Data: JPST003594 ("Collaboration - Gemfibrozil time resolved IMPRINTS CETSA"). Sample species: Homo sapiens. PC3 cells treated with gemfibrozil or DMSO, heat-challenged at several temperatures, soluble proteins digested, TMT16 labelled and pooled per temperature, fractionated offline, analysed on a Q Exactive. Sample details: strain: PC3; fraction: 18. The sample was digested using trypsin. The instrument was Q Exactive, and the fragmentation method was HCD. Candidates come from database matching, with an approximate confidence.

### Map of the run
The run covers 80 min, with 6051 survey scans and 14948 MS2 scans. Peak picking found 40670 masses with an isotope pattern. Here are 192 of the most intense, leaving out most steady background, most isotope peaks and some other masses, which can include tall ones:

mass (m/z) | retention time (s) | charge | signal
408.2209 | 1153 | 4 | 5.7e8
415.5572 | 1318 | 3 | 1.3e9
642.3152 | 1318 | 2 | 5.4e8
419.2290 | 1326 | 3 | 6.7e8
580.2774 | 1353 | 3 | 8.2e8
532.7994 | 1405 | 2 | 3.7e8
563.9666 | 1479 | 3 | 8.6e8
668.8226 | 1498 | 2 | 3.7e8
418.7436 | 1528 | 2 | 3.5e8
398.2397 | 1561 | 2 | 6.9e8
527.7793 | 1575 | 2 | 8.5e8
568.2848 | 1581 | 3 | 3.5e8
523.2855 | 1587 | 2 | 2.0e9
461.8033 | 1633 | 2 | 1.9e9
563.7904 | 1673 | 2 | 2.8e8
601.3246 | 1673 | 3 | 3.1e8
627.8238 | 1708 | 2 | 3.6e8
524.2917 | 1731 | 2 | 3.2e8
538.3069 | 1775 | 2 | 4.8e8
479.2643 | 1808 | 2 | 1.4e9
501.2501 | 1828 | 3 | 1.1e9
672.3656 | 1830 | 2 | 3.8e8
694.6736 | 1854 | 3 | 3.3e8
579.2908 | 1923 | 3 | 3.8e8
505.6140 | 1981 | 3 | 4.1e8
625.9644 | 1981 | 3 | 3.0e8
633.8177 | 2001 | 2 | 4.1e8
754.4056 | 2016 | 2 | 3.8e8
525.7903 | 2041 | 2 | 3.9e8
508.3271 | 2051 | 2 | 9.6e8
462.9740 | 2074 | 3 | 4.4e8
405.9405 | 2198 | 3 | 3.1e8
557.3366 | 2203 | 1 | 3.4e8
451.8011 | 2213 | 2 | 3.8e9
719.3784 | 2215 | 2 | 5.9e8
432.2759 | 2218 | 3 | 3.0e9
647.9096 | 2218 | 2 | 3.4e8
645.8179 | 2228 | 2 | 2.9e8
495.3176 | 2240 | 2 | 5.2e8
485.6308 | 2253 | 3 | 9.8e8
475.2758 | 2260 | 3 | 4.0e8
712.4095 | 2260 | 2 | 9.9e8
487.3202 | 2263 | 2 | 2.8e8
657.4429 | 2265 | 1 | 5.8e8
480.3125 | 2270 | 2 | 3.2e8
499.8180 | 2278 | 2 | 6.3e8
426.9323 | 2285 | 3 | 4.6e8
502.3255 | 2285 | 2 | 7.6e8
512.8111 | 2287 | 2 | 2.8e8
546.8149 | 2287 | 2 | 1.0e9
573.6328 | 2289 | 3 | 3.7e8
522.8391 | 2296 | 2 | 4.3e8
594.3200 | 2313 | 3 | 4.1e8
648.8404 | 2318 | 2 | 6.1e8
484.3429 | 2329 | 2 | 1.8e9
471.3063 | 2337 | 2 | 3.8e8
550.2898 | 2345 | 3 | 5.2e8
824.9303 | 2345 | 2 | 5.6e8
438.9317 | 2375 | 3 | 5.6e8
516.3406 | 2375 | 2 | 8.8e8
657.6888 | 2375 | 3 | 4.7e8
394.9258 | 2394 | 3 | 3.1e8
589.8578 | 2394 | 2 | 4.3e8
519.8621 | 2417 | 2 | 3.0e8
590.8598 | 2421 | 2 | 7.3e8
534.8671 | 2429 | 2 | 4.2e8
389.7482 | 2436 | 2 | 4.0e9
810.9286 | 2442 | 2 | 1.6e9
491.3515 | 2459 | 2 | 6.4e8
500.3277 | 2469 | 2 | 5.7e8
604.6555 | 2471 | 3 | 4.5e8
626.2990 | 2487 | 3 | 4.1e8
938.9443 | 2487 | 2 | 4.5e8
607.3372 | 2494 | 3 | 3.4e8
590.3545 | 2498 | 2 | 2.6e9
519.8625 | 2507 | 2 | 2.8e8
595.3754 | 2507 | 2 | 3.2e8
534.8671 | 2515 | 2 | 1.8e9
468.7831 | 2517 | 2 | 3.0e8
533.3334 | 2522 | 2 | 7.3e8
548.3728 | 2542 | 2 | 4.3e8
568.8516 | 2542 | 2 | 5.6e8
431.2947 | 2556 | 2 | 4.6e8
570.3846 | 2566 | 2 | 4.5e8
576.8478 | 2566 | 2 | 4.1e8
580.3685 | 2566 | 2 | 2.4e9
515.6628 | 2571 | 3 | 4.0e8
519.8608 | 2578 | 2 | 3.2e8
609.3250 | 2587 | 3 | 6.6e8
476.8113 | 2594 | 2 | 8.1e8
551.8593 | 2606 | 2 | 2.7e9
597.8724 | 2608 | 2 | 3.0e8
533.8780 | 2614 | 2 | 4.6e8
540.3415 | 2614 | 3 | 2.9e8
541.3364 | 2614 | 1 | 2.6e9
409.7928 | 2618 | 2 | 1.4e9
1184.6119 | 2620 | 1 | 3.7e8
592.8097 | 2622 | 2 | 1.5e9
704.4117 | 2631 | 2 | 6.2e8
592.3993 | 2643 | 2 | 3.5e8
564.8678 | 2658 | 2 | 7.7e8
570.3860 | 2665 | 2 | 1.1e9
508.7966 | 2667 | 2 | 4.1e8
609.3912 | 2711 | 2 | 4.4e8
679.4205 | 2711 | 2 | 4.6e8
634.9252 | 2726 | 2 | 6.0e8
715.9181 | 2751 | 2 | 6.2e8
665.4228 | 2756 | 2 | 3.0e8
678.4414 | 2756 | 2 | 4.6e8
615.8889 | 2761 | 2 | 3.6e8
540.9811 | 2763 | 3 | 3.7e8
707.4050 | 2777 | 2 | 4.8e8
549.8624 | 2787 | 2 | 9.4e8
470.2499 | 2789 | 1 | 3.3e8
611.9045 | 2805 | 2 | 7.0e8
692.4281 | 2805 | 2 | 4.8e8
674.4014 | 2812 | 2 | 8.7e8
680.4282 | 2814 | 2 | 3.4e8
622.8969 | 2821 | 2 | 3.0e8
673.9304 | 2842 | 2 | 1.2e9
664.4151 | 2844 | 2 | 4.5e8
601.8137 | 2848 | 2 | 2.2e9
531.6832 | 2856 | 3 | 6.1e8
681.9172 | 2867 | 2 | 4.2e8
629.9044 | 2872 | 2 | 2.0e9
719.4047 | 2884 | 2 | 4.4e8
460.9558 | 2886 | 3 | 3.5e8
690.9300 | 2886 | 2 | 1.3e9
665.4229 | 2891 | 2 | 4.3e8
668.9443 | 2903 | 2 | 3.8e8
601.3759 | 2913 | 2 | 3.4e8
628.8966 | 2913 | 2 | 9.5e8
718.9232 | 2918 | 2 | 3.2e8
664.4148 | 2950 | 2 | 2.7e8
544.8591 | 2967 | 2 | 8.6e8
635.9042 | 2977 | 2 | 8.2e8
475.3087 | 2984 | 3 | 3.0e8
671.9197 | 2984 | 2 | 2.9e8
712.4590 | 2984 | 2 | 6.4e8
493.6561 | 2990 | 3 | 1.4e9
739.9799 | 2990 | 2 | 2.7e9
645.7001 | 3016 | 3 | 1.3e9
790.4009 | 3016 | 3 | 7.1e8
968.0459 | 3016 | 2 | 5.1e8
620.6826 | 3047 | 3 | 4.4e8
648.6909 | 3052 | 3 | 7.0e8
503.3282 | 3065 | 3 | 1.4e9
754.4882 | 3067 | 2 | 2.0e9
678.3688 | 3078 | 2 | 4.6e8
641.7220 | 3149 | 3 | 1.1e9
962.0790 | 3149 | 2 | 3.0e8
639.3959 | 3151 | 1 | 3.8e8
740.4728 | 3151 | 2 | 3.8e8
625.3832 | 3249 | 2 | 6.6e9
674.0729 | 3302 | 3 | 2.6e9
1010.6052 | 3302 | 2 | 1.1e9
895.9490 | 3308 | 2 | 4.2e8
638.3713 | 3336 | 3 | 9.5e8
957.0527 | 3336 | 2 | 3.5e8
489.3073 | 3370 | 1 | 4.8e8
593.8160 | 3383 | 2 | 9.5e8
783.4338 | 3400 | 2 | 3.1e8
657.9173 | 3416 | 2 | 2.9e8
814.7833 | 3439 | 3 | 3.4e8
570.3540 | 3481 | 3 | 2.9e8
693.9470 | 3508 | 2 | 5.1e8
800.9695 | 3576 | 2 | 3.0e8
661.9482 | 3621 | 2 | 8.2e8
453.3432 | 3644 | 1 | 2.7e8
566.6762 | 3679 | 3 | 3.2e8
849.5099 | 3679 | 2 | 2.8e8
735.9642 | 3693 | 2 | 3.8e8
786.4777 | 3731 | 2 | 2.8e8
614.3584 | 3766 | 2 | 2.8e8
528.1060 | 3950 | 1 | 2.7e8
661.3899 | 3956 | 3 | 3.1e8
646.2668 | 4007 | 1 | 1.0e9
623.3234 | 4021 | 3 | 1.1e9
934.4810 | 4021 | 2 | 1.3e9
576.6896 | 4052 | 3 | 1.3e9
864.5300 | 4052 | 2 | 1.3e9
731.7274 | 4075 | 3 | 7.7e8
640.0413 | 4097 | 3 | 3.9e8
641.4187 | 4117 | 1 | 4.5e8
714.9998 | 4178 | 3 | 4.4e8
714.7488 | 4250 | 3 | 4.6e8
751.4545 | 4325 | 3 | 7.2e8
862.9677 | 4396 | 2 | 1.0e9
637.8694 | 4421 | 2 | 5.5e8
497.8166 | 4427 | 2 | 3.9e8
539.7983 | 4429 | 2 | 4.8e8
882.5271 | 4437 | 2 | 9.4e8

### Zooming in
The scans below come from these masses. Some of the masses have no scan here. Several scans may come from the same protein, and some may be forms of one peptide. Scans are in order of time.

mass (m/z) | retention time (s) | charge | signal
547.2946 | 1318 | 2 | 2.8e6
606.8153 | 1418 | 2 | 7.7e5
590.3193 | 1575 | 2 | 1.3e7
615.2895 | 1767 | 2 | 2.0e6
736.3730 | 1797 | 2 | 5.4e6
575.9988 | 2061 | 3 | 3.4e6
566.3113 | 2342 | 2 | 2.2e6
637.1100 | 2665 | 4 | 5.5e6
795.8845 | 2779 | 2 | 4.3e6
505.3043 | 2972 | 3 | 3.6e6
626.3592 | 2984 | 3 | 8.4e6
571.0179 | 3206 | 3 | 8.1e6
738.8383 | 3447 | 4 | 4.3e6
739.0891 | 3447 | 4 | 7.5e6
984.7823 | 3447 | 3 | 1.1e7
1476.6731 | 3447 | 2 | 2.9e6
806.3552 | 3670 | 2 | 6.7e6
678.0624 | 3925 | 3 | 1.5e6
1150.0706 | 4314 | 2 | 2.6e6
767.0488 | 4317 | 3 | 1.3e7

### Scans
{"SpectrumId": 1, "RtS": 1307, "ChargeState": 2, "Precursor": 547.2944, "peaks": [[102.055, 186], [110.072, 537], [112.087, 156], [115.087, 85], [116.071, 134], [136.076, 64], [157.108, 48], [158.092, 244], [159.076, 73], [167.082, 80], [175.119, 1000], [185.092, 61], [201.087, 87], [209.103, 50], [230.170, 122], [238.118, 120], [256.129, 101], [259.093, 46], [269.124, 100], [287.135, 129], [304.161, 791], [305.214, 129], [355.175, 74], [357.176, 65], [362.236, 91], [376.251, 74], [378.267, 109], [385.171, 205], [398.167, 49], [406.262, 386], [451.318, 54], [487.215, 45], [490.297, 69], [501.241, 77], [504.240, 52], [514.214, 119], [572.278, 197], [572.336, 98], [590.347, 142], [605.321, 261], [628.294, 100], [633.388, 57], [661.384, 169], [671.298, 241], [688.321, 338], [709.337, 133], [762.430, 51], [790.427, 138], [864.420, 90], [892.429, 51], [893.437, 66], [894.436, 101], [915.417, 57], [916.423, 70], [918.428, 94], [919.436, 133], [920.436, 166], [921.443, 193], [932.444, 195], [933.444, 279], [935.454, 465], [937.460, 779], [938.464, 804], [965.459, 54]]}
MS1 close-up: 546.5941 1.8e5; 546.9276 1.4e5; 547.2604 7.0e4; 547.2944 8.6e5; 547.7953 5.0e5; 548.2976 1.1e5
Call: (+304.21)-TPSAEER
How sure: 90%
Labelled peaks:
imm. E 102.055
imm. R-NH3 112.087
y1-H2O 157.108
y1-NH3 158.092
y1 175.119
internal PSA-H2O 238.118
internal PSA 256.129
y2-NH3 287.135
y2 304.161
cleaved tag 305.214
a1 378.267
internal PSAE 385.171
b1 406.262
y4-NH3 487.215
y4 504.240
internal PSAEE 514.214
b3-H2O 572.336
b3 590.347
a4 633.388
b4 661.384
y6-NH3 671.298
y6 688.321
a5 762.430
b5 790.427

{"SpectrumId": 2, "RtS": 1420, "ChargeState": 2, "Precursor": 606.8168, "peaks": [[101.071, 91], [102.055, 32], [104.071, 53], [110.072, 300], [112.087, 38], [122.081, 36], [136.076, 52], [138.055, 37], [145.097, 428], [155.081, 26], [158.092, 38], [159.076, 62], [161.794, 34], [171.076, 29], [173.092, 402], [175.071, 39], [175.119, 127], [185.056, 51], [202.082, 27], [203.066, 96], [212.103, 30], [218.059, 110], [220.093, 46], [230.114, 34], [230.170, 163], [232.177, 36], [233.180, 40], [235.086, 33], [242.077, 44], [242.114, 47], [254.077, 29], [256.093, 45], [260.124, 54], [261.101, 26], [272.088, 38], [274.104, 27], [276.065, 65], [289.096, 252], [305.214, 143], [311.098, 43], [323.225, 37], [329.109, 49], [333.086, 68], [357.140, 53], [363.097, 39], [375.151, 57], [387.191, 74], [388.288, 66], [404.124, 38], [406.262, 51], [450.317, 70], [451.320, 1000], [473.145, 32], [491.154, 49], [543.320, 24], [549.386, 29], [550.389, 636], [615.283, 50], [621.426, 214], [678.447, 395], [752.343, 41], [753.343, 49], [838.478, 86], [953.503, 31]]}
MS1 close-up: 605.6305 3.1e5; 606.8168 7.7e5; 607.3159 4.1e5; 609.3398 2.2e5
Call: TASDC(+57.02)GAVK(+304.21)
How sure: 99%
Labelled peaks:
a2 145.097
b2-H2O 155.081
internal AS 159.076
b2 173.092
internal SD-CO 175.071
internal SD-H2O 185.056
internal SD 203.066
internal C(+57.02)G 218.059
b3-H2O 242.114
internal ASD-H2O 256.093
b3 260.124
internal ASD 274.104
internal DC(+57.02) 276.065
internal C(+57.02)GA 289.096
cleaved tag 305.214
internal DC(+57.02)G 333.086
b4-H2O 357.140
internal SDC(+57.02) 363.097
b4 375.151
internal DC(+57.02)GA 404.124
y1 451.320
y2 550.389
y3 621.426
y4 678.447
y5 838.478
y6 953.503

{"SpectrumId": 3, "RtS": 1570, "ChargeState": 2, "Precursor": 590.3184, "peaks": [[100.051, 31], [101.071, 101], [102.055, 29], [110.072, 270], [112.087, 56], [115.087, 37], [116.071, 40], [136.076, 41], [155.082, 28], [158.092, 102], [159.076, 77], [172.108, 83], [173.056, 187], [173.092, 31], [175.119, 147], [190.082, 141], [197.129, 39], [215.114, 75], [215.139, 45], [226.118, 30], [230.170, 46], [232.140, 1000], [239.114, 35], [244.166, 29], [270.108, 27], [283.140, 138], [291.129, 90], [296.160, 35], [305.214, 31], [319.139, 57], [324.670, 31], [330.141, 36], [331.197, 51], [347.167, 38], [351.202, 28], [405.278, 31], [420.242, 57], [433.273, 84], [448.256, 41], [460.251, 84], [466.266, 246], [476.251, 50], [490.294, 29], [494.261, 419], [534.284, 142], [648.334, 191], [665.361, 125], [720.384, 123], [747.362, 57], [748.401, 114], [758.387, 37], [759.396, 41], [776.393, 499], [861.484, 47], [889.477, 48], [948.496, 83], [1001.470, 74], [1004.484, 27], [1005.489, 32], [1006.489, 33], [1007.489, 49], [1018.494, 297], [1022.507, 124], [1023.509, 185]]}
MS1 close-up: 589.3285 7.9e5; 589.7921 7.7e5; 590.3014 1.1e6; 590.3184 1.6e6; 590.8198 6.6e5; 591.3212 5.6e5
Call: (+304.21)-QGTEIDGR
How sure: 99%
Labelled peaks:
imm. Q 101.071
imm. E 102.055
imm. R-NH3 112.087
y1-NH3 158.092
y1 175.119
y2-NH3 215.114
y2 232.140
cleaved tag 305.214
y3-NH3 330.141
y3 347.167
a1 405.278
b1 433.273
y4 460.251
b2 490.294
b4 720.384
y7 747.362
b6 948.496

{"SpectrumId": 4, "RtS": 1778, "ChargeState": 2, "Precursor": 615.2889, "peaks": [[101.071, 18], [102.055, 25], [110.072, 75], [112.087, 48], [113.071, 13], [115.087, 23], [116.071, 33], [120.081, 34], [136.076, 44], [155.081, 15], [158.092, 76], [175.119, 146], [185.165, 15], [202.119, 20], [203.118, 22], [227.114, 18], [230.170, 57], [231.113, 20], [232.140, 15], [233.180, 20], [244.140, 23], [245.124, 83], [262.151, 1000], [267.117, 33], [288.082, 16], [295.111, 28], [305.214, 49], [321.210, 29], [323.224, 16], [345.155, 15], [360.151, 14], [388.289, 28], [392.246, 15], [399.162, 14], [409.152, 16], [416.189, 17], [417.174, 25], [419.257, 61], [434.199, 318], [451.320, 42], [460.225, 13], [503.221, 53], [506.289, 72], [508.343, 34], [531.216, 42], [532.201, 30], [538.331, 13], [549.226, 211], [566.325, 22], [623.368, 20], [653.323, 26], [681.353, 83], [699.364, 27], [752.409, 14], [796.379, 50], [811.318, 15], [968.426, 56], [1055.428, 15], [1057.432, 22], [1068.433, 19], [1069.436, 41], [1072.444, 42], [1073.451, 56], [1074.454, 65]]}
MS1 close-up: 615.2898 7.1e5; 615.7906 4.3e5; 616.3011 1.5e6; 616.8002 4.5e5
Call: (+304.21)-NFDN(+0.98)GDSR
How sure: 99%
Labelled peaks:
imm. R-NH3 112.087
imm. F 120.081
y1-NH3 158.092
y1 175.119
y2-H2O 244.140
y2-NH3 245.124
y2 262.151
internal DN(+0.98)G 288.082
cleaved tag 305.214
y3-NH3 360.151
y4-H2O 416.189
y4-NH3 417.174
b1 419.257
y4 434.199
y5-H2O 531.216
y5-NH3 532.201
a2 538.331
y5 549.226
b2 566.325
b3 681.353
b4 796.379
y7 811.318
b6 968.426

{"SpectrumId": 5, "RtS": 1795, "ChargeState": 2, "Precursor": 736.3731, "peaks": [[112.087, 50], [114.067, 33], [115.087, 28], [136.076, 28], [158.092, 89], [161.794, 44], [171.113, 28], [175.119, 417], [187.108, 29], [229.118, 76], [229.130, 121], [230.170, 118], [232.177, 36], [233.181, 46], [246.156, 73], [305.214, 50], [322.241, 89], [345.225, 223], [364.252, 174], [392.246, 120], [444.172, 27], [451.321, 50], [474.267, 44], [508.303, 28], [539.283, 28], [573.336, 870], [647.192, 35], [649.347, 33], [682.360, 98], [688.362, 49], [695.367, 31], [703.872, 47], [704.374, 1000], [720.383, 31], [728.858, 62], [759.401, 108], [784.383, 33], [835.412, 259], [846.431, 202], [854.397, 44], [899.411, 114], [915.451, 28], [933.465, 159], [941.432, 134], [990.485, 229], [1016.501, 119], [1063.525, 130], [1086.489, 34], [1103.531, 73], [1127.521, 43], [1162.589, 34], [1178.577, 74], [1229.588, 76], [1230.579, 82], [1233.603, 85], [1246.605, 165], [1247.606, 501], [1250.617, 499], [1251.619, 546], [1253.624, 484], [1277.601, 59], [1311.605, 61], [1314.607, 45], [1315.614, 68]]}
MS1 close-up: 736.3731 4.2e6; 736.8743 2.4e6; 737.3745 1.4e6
Call: (+304.21)-SM(+15.99)SSADVEVAR
How sure: 99%
Labelled peaks:
imm. R-NH3 112.087
y1-NH3 158.092
y1 175.119
y2-NH3 229.130
y2 246.156
cleaved tag 305.214
y3 345.225
a1 364.252
b1 392.246
y4 474.267
b2 539.283
y5 573.336
b4-CH4SO 649.347
y6 688.362
p-CH4SO²⁺ 704.374
b5-CH4SO 720.383
y7 759.401
b5 784.383
b6-CH4SO 835.412
y8 846.431
b6 899.411
y9-H2O 915.451
y9 933.465
y10-CH4SO 1016.501
b8-CH4SO 1063.525
b8 1127.521
b9-CH4SO 1162.589

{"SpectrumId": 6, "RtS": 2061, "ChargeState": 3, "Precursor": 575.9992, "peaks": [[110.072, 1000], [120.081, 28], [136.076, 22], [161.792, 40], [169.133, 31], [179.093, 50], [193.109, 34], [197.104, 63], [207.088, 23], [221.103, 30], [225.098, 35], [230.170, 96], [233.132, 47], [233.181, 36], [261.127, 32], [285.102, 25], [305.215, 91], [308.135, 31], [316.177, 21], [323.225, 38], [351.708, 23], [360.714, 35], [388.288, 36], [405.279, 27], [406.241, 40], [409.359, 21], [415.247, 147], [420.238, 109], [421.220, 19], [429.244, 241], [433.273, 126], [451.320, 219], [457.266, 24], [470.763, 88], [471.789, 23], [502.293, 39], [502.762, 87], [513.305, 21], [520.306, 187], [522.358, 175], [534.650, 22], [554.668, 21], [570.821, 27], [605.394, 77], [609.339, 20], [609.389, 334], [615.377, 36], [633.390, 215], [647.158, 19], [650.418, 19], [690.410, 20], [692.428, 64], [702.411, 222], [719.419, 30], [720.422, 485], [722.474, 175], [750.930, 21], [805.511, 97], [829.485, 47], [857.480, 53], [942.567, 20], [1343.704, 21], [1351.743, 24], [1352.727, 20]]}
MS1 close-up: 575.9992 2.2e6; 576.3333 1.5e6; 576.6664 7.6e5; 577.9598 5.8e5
Call: (+304.21)-QSLSHM(+15.99)LSAK(+304.21)
How sure: 99%
Labelled peaks:
imm. H 110.072
internal SH-CO 197.104
internal SH-H2O 207.088
internal SH 225.098
internal M(+15.99)L-CO 233.132
internal M(+15.99)L 261.127
internal HM(+15.99) 285.102
cleaved tag 305.215
a1 405.279
b5-H2O²⁺ 420.238
b5²⁺ 429.244
b1 433.273
y1 451.320
b2-H2O 502.293
b6²⁺ 502.762
b2 520.306
y2 522.358
p-CH4SO³⁺ 554.668
a3 605.394
y3 609.389
b3-H2O 615.377
b3 633.390
a4 692.428
b4-H2O 702.411
b4 720.422
y4 722.474
y5-CH4SO 805.511
a5 829.485
b5 857.480
y6-CH4SO 942.567

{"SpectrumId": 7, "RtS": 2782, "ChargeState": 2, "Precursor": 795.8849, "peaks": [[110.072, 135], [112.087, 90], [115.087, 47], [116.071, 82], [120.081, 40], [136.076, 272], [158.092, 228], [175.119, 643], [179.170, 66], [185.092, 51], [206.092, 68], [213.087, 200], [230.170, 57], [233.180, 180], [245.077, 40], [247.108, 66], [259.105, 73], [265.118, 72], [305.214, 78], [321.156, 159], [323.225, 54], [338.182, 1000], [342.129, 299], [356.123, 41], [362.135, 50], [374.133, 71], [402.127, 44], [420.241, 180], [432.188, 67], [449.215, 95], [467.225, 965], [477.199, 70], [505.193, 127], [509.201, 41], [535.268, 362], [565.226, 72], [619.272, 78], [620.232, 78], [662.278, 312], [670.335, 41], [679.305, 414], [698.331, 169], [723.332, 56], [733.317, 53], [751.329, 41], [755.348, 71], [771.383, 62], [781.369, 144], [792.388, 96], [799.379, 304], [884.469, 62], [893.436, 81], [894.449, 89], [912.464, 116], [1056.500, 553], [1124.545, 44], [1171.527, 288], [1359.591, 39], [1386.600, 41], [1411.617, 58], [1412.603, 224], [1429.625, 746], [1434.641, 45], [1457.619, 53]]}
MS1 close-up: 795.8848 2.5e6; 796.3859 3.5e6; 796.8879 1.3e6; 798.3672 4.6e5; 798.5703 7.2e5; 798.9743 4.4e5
Call: (+304.21)-DDYTIPDEYR
How sure: 99%
Labelled peaks:
imm. R-NH3 112.087
imm. Y 136.076
y1-NH3 158.092
y1 175.119
internal PD-CO 185.092
internal PD 213.087
internal DE 245.077
internal YT-H2O 247.108
internal YT 265.118
cleaved tag 305.214
y2-NH3 321.156
y2 338.182
internal PDE 342.129
b1 420.241
y3-H2O 449.215
y3 467.225
internal PDEY 505.193
b2 535.268
y4-NH3 565.226
y5-NH3 662.278
a3 670.335
y5 679.305
b3 698.331
a4 771.383
b4-H2O 781.369
y6 792.388
b4 799.379
a5 884.469
y7 893.436
b5-H2O 894.449
b5 912.464
y8 1056.500
b7 1124.545
y9 1171.527

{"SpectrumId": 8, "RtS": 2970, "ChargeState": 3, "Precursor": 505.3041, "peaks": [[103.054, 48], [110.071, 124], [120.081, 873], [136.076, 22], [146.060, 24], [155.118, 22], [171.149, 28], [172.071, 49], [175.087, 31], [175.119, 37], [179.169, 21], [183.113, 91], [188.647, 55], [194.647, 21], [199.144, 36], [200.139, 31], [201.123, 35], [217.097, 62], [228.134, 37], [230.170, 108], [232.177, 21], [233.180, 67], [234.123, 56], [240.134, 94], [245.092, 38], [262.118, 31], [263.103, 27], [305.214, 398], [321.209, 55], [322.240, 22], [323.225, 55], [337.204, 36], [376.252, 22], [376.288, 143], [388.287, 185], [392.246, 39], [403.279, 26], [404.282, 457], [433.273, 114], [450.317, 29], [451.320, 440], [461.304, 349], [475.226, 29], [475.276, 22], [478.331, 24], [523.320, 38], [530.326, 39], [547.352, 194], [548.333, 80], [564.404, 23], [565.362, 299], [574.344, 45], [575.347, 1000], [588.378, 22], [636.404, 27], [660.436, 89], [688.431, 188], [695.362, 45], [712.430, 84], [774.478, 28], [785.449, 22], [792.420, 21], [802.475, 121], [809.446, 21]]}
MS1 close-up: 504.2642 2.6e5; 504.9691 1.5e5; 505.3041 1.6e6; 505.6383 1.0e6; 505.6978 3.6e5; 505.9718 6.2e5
Call: (+304.21)-VGNLNFNK(+304.21)
How sure: 99%
Labelled peaks:
imm. F 120.081
internal GN 172.071
internal NL-CO 200.139
internal NL 228.134
internal NF-CO 234.123
internal NF 262.118
cleaved tag 305.214
a1 376.288
b1 404.282
y1 451.320
b2 461.304
a3 547.352
y2-NH3 548.333
y2 565.362
b3 575.347
a4 660.436
b4 688.431
y3 712.430
a5 774.478
b5-NH3 785.449
b5 802.475
y4-NH3 809.446

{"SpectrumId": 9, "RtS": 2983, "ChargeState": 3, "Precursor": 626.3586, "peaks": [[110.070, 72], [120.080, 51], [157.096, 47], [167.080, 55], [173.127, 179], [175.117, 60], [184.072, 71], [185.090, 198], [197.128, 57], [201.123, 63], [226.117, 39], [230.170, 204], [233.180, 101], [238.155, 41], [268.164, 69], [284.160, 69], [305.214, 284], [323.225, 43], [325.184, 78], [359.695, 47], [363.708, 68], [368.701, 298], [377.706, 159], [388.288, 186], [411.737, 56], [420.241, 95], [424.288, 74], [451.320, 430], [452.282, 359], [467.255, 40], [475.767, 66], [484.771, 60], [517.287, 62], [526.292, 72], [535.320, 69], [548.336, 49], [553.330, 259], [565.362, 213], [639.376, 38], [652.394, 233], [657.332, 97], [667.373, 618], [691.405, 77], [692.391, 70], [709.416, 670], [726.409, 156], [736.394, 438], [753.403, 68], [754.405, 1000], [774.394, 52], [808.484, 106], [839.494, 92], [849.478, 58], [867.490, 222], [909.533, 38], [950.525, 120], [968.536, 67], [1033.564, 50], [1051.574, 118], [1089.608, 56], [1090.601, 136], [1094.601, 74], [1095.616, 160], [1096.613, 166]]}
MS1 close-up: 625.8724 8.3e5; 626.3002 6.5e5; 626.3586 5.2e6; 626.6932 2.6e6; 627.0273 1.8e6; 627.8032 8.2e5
Call: (+304.21)-FTNSLTTVGSNK(+304.21)
How sure: 99%
Labelled peaks:
imm. F 120.080
internal VG 157.096
internal SL-CO 173.127
internal SL 201.123
cleaved tag 305.214
a1 424.288
y1 451.320
b1 452.282
b2-H2O 535.320
y2-NH3 548.336
b2 553.330
y2 565.362
a3 639.376
y3 652.394
b3 667.373
y4-H2O 691.405
y4-NH3 692.391
y4 709.416
a4 726.409
b4-H2O 736.394
b4 754.405
y5 808.484
a5 839.494
b5-H2O 849.478
b5 867.490
y6 909.533
b6-H2O 950.525
b6 968.536
b7-H2O 1051.574

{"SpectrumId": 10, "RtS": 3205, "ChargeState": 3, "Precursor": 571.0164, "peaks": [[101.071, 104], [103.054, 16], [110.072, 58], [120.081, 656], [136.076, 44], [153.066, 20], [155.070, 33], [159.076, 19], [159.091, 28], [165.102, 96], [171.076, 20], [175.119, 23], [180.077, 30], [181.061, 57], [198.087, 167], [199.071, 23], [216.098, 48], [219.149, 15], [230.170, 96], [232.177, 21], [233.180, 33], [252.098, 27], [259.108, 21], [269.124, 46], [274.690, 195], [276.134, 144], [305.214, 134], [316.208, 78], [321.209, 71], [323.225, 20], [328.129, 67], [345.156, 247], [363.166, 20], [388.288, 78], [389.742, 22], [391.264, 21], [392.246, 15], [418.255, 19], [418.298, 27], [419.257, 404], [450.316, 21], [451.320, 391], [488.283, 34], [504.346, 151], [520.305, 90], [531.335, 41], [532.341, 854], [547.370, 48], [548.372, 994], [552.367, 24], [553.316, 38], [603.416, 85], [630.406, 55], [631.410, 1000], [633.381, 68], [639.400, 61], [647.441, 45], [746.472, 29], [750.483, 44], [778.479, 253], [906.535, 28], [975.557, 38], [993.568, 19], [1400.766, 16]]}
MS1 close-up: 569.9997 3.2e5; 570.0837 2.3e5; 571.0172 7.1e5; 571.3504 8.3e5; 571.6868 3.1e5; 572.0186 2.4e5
Call: (+304.21)-NIVFQSAVPK(+304.21)
How sure: 99%
Labelled peaks:
imm. Q 101.071
imm. F 120.081
internal SA 159.076
internal QS-H2O 198.087
internal QS 216.098
y2²⁺ 274.690
internal FQ 276.134
cleaved tag 305.214
internal FQS-H2O 345.156
internal FQS 363.166
a1 391.264
b1 419.257
y1 451.320
internal IVFQ 488.283
a2 504.346
b2 532.341
y2 548.372
a3 603.416
b3 631.410
y3 647.441
a4 750.483
b4 778.479
b5 906.535
b6-H2O 975.557
b6 993.568

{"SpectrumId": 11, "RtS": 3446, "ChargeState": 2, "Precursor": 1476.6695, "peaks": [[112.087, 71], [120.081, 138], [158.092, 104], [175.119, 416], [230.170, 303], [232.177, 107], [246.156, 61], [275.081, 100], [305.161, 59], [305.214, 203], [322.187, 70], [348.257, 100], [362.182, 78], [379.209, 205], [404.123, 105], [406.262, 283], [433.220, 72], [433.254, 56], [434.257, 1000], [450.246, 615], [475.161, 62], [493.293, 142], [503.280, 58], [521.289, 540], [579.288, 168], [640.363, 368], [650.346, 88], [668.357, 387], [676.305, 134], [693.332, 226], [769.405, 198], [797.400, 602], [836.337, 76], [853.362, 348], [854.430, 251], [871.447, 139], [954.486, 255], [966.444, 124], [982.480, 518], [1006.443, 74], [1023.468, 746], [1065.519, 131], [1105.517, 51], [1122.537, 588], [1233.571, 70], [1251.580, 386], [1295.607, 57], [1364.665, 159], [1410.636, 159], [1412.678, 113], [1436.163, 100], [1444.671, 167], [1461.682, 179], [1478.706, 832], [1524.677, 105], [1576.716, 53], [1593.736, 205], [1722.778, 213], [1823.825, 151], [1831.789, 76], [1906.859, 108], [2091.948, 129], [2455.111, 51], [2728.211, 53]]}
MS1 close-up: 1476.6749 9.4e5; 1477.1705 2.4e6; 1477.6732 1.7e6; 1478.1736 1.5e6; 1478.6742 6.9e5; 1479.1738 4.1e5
Call: (+304.21)-ESFEGQM(+15.99)TEDNIEVGIC(+57.02)NEAGFR
How sure: 99%
Labelled peaks:
imm. R-NH3 112.087
imm. F 120.081
y1-NH3 158.092
y1 175.119
internal C(+57.02)N 275.081
y2-NH3 305.161
cleaved tag 305.214
y2 322.187
y3-NH3 362.182
y3 379.209
internal C(+57.02)NE 404.123
a1 406.262
y4-NH3 433.220
b1 434.257
y4 450.246
internal C(+57.02)NEA 475.161
a2 493.293
b2-H2O 503.280
b2 521.289
y5 579.288
a3 640.363
b3-H2O 650.346
b3 668.357
y6-NH3 676.305
y6 693.332
a4 769.405
b4 797.400
y7-NH3 836.337
y7 853.362
b5 854.430
a6 954.486
y8 966.444
b6 982.480
y9-NH3 1006.443
y9 1023.468
b7-CH4SO 1065.519
y10-NH3 1105.517
y10 1122.537
y11-H2O 1233.571
y11 1251.580
b9-CH4SO 1295.607
y12 1364.665
b10-CH4SO 1410.636
p-CH4SO²⁺ 1444.671
y13-NH3 1461.682
y13 1478.706
b11-CH4SO 1524.677
y14-NH3 1576.716
y14 1593.736
y15 1722.778
y16 1823.825
y17-CH4SO 1906.859
y19-CH4SO 2091.948

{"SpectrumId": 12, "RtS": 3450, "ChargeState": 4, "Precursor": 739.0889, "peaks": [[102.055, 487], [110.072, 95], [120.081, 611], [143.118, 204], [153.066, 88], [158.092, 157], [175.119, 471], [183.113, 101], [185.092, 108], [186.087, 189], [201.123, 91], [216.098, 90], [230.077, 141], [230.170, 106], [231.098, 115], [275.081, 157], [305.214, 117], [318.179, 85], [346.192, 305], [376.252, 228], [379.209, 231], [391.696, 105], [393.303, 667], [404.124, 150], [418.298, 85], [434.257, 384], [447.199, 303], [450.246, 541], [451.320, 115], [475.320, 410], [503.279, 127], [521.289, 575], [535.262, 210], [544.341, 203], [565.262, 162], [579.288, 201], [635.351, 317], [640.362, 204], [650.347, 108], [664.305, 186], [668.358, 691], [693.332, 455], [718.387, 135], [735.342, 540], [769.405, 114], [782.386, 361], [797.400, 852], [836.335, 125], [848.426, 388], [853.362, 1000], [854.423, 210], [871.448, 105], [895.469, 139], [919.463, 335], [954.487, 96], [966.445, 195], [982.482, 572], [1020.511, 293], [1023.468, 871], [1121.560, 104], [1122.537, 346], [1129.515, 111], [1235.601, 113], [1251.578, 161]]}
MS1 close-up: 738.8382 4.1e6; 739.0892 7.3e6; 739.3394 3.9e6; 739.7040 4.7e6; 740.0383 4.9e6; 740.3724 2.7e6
Call: (+304.21)-ESFEGQM(+15.99)TEDNIEVGIC(+57.02)NEAGFR selected as M+1
How sure: 99%
Labelled peaks:
imm. E 102.055
imm. F 120.081
y1-NH3 158.092
y1 175.119
internal GQ 186.087
internal DN 230.077
internal TE 231.098
internal C(+57.02)N 275.081
cleaved tag 305.214
y3 379.209
internal C(+57.02)NE 404.124
b1 434.257
y4 450.246
b2-H2O 503.279
b2 521.289
y5 579.288
a3 640.362
b3-H2O 650.347
b3 668.358
y6 693.332
a4 769.405
b4 797.400
y7-NH3 836.335
y7 853.362
b5 854.423
a6 954.487
y8 966.445
b6 982.482
y9 1023.468
y10 1122.537
b7 1129.515
y11 1251.578

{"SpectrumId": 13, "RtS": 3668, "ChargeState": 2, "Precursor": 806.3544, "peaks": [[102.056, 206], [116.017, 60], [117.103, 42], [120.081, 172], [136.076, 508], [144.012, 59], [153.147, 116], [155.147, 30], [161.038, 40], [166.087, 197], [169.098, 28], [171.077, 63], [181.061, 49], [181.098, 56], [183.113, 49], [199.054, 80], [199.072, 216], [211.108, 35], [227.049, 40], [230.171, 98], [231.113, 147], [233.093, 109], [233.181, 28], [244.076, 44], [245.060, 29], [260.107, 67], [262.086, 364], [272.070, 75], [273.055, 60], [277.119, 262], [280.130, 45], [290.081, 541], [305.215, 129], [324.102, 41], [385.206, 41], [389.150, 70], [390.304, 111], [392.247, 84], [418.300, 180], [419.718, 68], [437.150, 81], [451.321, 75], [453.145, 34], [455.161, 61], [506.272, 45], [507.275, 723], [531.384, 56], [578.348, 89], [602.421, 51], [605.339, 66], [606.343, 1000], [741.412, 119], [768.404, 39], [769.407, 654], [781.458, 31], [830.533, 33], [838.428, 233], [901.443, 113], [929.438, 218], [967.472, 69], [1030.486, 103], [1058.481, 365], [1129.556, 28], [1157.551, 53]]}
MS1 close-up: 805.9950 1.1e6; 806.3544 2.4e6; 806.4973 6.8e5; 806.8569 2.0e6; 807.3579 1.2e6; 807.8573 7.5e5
Call: (+304.21)-SDVYC(+57.02)EVC(+57.02)EF
How sure: 99%
Labelled peaks:
imm. E 102.056
imm. F 120.081
imm. Y 136.076
y1 166.087
internal VC(+57.02) 260.107
internal C(+57.02)E-CO 262.086
internal C(+57.02)E-H2O 272.070
y2-H2O 277.119
internal C(+57.02)E 290.081
cleaved tag 305.215
internal YC(+57.02) 324.102
internal C(+57.02)EV 389.150
b1 392.247
y3-H2O 437.150
internal YC(+57.02)E 453.145
y3 455.161
b2 507.275
a3 578.348
b3 606.343
a4 741.412
b4 769.407
a5 901.443
b5 929.438
a6 1030.486
b6 1058.481
a7 1129.556
b7 1157.551

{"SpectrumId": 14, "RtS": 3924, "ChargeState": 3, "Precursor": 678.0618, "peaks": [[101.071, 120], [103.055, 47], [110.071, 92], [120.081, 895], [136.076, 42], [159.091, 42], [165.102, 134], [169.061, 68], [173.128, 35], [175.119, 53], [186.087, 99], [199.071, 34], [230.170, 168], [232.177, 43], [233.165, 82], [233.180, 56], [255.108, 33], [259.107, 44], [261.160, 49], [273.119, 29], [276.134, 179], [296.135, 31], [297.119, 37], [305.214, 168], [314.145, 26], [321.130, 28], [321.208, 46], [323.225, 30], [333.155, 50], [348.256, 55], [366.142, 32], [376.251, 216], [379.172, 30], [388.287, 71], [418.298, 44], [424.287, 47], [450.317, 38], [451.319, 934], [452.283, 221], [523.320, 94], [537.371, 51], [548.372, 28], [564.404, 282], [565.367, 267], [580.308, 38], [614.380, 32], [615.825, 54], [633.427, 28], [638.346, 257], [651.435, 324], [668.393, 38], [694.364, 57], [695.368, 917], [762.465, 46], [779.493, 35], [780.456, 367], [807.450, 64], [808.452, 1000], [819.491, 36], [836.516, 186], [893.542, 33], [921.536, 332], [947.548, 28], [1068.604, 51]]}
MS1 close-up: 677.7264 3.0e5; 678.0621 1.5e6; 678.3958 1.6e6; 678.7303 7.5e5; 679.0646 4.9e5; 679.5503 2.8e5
Call: (+304.21)-AFDGIIFQGQSLK(+304.21)
How sure: 99%
Labelled peaks:
imm. Q 101.071
imm. F 120.081
internal QG 186.087
internal IF-CO 233.165
internal GQS-H2O 255.108
internal IF 261.160
internal GQS 273.119
internal FQ 276.134
cleaved tag 305.214
internal QGQ 314.145
internal FQG 333.155
a1 348.256
b1 376.251
y1 451.319
b2 523.320
y2 564.404
y3-H2O 633.427
b3 638.346
y3 651.435
b4 695.368
y4-NH3 762.465
y4 779.493
a5 780.456
b5 808.452
y5-NH3 819.491
y5 836.516
a6 893.542
b6 921.536
y6-NH3 947.548
b7 1068.604

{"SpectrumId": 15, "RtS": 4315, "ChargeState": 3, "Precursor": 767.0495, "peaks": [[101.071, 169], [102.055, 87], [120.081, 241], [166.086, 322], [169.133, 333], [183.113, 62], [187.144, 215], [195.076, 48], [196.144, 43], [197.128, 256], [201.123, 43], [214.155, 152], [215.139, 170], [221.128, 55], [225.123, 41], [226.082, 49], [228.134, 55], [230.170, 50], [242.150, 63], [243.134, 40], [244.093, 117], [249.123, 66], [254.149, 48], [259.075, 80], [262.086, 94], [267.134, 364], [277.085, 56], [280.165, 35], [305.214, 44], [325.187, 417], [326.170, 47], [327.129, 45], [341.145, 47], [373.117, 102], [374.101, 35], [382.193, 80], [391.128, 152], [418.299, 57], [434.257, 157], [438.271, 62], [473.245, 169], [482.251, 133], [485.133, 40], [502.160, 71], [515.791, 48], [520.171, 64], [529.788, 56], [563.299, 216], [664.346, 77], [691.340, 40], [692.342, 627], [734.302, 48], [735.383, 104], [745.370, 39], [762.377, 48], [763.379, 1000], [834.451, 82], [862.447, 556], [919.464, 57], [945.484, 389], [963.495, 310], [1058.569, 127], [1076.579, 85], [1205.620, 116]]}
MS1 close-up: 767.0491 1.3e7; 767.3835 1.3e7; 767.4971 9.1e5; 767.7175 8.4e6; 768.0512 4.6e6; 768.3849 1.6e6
Call: (+304.21)-EEEAVTIEM(+15.99)NEPVQLTF
How sure: 99%
Labelled peaks:
imm. Q 101.071
imm. E 102.055
imm. F 120.081
y1 166.086
internal PV-CO 169.133
internal VT-H2O 183.113
internal TI-CO 187.144
internal PV 197.128
internal VT 201.123
internal QL-CO 214.155
internal TI 215.139
internal IE-H2O 225.123
internal NE-H2O 226.082
internal VQ 228.134
internal QL 242.150
internal IE 243.134
internal NE 244.093
y2-H2O 249.123
internal EM(+15.99)-H2O 259.075
internal M(+15.99)N 262.086
y2 267.134
internal EM(+15.99) 277.085
cleaved tag 305.214
internal PVQ 325.187
internal EPV 326.170
internal NEP 341.145
internal EM(+15.99)N-H2O 373.117
internal EM(+15.99)N 391.128
b1 434.257
internal PVQL 438.271
internal EM(+15.99)NE 520.171
b2 563.299
a3 664.346
b3 692.342
a4 735.383
b4-H2O 745.370
b4 763.379
a5 834.451
b5 862.447
b6-H2O 945.484
b6 963.495
b7-H2O 1058.569
b7 1076.579
b8 1205.620

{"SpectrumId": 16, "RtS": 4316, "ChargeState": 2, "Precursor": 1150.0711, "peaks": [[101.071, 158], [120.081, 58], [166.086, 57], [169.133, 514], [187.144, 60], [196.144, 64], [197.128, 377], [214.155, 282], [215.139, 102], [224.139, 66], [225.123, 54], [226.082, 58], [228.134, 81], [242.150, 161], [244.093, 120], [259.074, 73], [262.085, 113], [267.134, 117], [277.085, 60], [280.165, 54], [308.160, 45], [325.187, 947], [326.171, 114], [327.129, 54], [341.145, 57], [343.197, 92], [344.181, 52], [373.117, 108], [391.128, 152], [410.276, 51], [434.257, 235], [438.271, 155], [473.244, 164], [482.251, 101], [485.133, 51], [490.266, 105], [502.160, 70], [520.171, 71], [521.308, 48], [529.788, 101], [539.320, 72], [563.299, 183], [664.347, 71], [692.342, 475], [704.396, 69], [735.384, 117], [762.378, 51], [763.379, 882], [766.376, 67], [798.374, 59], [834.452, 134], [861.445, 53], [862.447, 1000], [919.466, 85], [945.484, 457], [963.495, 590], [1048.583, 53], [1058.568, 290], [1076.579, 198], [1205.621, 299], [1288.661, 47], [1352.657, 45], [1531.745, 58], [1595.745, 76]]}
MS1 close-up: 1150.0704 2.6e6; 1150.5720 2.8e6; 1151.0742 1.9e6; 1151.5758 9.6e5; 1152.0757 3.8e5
Same neutral mass as scan 15, at another charge and at about the same time. Recurring here: scan 15's b3, b4, b5, b6, b7, b8, y1 and y2.
Call: (+304.21)-EEEAVTIEM(+15.99)NEPVQLTF
How sure: 99%
Labelled peaks:
imm. Q 101.071
imm. F 120.081
y1 166.086
internal PV-CO 169.133
internal TI-CO 187.144
internal PV 197.128
internal QL-CO 214.155
internal TI 215.139
internal NE-H2O 226.082
internal VQ 228.134
internal QL 242.150
internal NE 244.093
internal EM(+15.99)-H2O 259.074
internal M(+15.99)N 262.085
y2 267.134
internal EM(+15.99) 277.085
internal EPV-H2O 308.160
internal PVQ 325.187
internal EPV 326.171
internal NEP 341.145
internal QLT 343.197
internal TIE 344.181
internal EM(+15.99)N-H2O 373.117
internal EM(+15.99)N 391.128
b1 434.257
internal PVQL 438.271
y4-H2O 490.266
internal EM(+15.99)NE 520.171
internal PVQLT 539.320
b2 563.299
a3 664.347
b3 692.342
y6 704.396
a4 735.384
b4 763.379
a5 834.452
b5 862.447
b6-H2O 945.484
b6 963.495
a7 1048.583
b7-H2O 1058.568
b7 1076.579
b8 1205.621
b9-CH4SO 1288.661
b9 1352.657
b11-CH4SO 1531.745
b11 1595.745

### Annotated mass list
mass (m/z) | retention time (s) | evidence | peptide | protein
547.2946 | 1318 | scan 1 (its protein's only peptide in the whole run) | (+304.21)-TPSAEER | DCAF6 (rests on one peptide)
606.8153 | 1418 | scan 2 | TASDC(+57.02)GAVK(+304.21) | PSAP
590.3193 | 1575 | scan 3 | (+304.21)-QGTEIDGR | NCL
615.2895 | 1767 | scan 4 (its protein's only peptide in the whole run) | (+304.21)-NFDN(+0.98)GDSR | FSTL1 (rests on one peptide)
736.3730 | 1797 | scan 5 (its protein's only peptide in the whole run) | (+304.21)-SM(+15.99)SSADVEVAR | BAIAP2 (rests on one peptide)
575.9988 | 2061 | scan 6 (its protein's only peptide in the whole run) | (+304.21)-QSLSHM(+15.99)LSAK(+304.21) | COPB1 (rests on one peptide)
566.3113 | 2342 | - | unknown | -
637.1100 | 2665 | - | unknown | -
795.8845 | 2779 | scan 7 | (+304.21)-DDYTIPDEYR | MATR3
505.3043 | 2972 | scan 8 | (+304.21)-VGNLNFNK(+304.21) | NCL
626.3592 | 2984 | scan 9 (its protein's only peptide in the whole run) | (+304.21)-FTNSLTTVGSNK(+304.21) | FAM114A1 (rests on one peptide)
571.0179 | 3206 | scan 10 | (+304.21)-NIVFQSAVPK(+304.21) | GGA1
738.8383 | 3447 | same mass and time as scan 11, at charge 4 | (+304.21)-ESFEGQM(+15.99)TEDNIEVGIC(+57.02)NEAGFR | PSMA2
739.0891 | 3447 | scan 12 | (+304.21)-ESFEGQM(+15.99)TEDNIEVGIC(+57.02)NEAGFR selected as M+1 | PSMA2
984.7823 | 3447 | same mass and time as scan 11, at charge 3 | (+304.21)-ESFEGQM(+15.99)TEDNIEVGIC(+57.02)NEAGFR | PSMA2
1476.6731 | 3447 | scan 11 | (+304.21)-ESFEGQM(+15.99)TEDNIEVGIC(+57.02)NEAGFR | PSMA2
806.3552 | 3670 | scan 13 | (+304.21)-SDVYC(+57.02)EVC(+57.02)EF | PSAP
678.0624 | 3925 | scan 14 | (+304.21)-AFDGIIFQGQSLK(+304.21) | U2AF2
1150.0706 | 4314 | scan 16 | (+304.21)-EEEAVTIEM(+15.99)NEPVQLTF | PCNA
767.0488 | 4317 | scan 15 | (+304.21)-EEEAVTIEM(+15.99)NEPVQLTF | PCNA

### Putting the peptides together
- Scans 2 and 13: 2 peptides of Prosaposin (PSAP, P07602). These scans cover residues 38-46 and 311-320 of its 524 residues.
- Scans 3 and 8: 2 peptides of Nucleolin (NCL, P19338). These scans cover residues 311-318 and 450-457 of its 710 residues.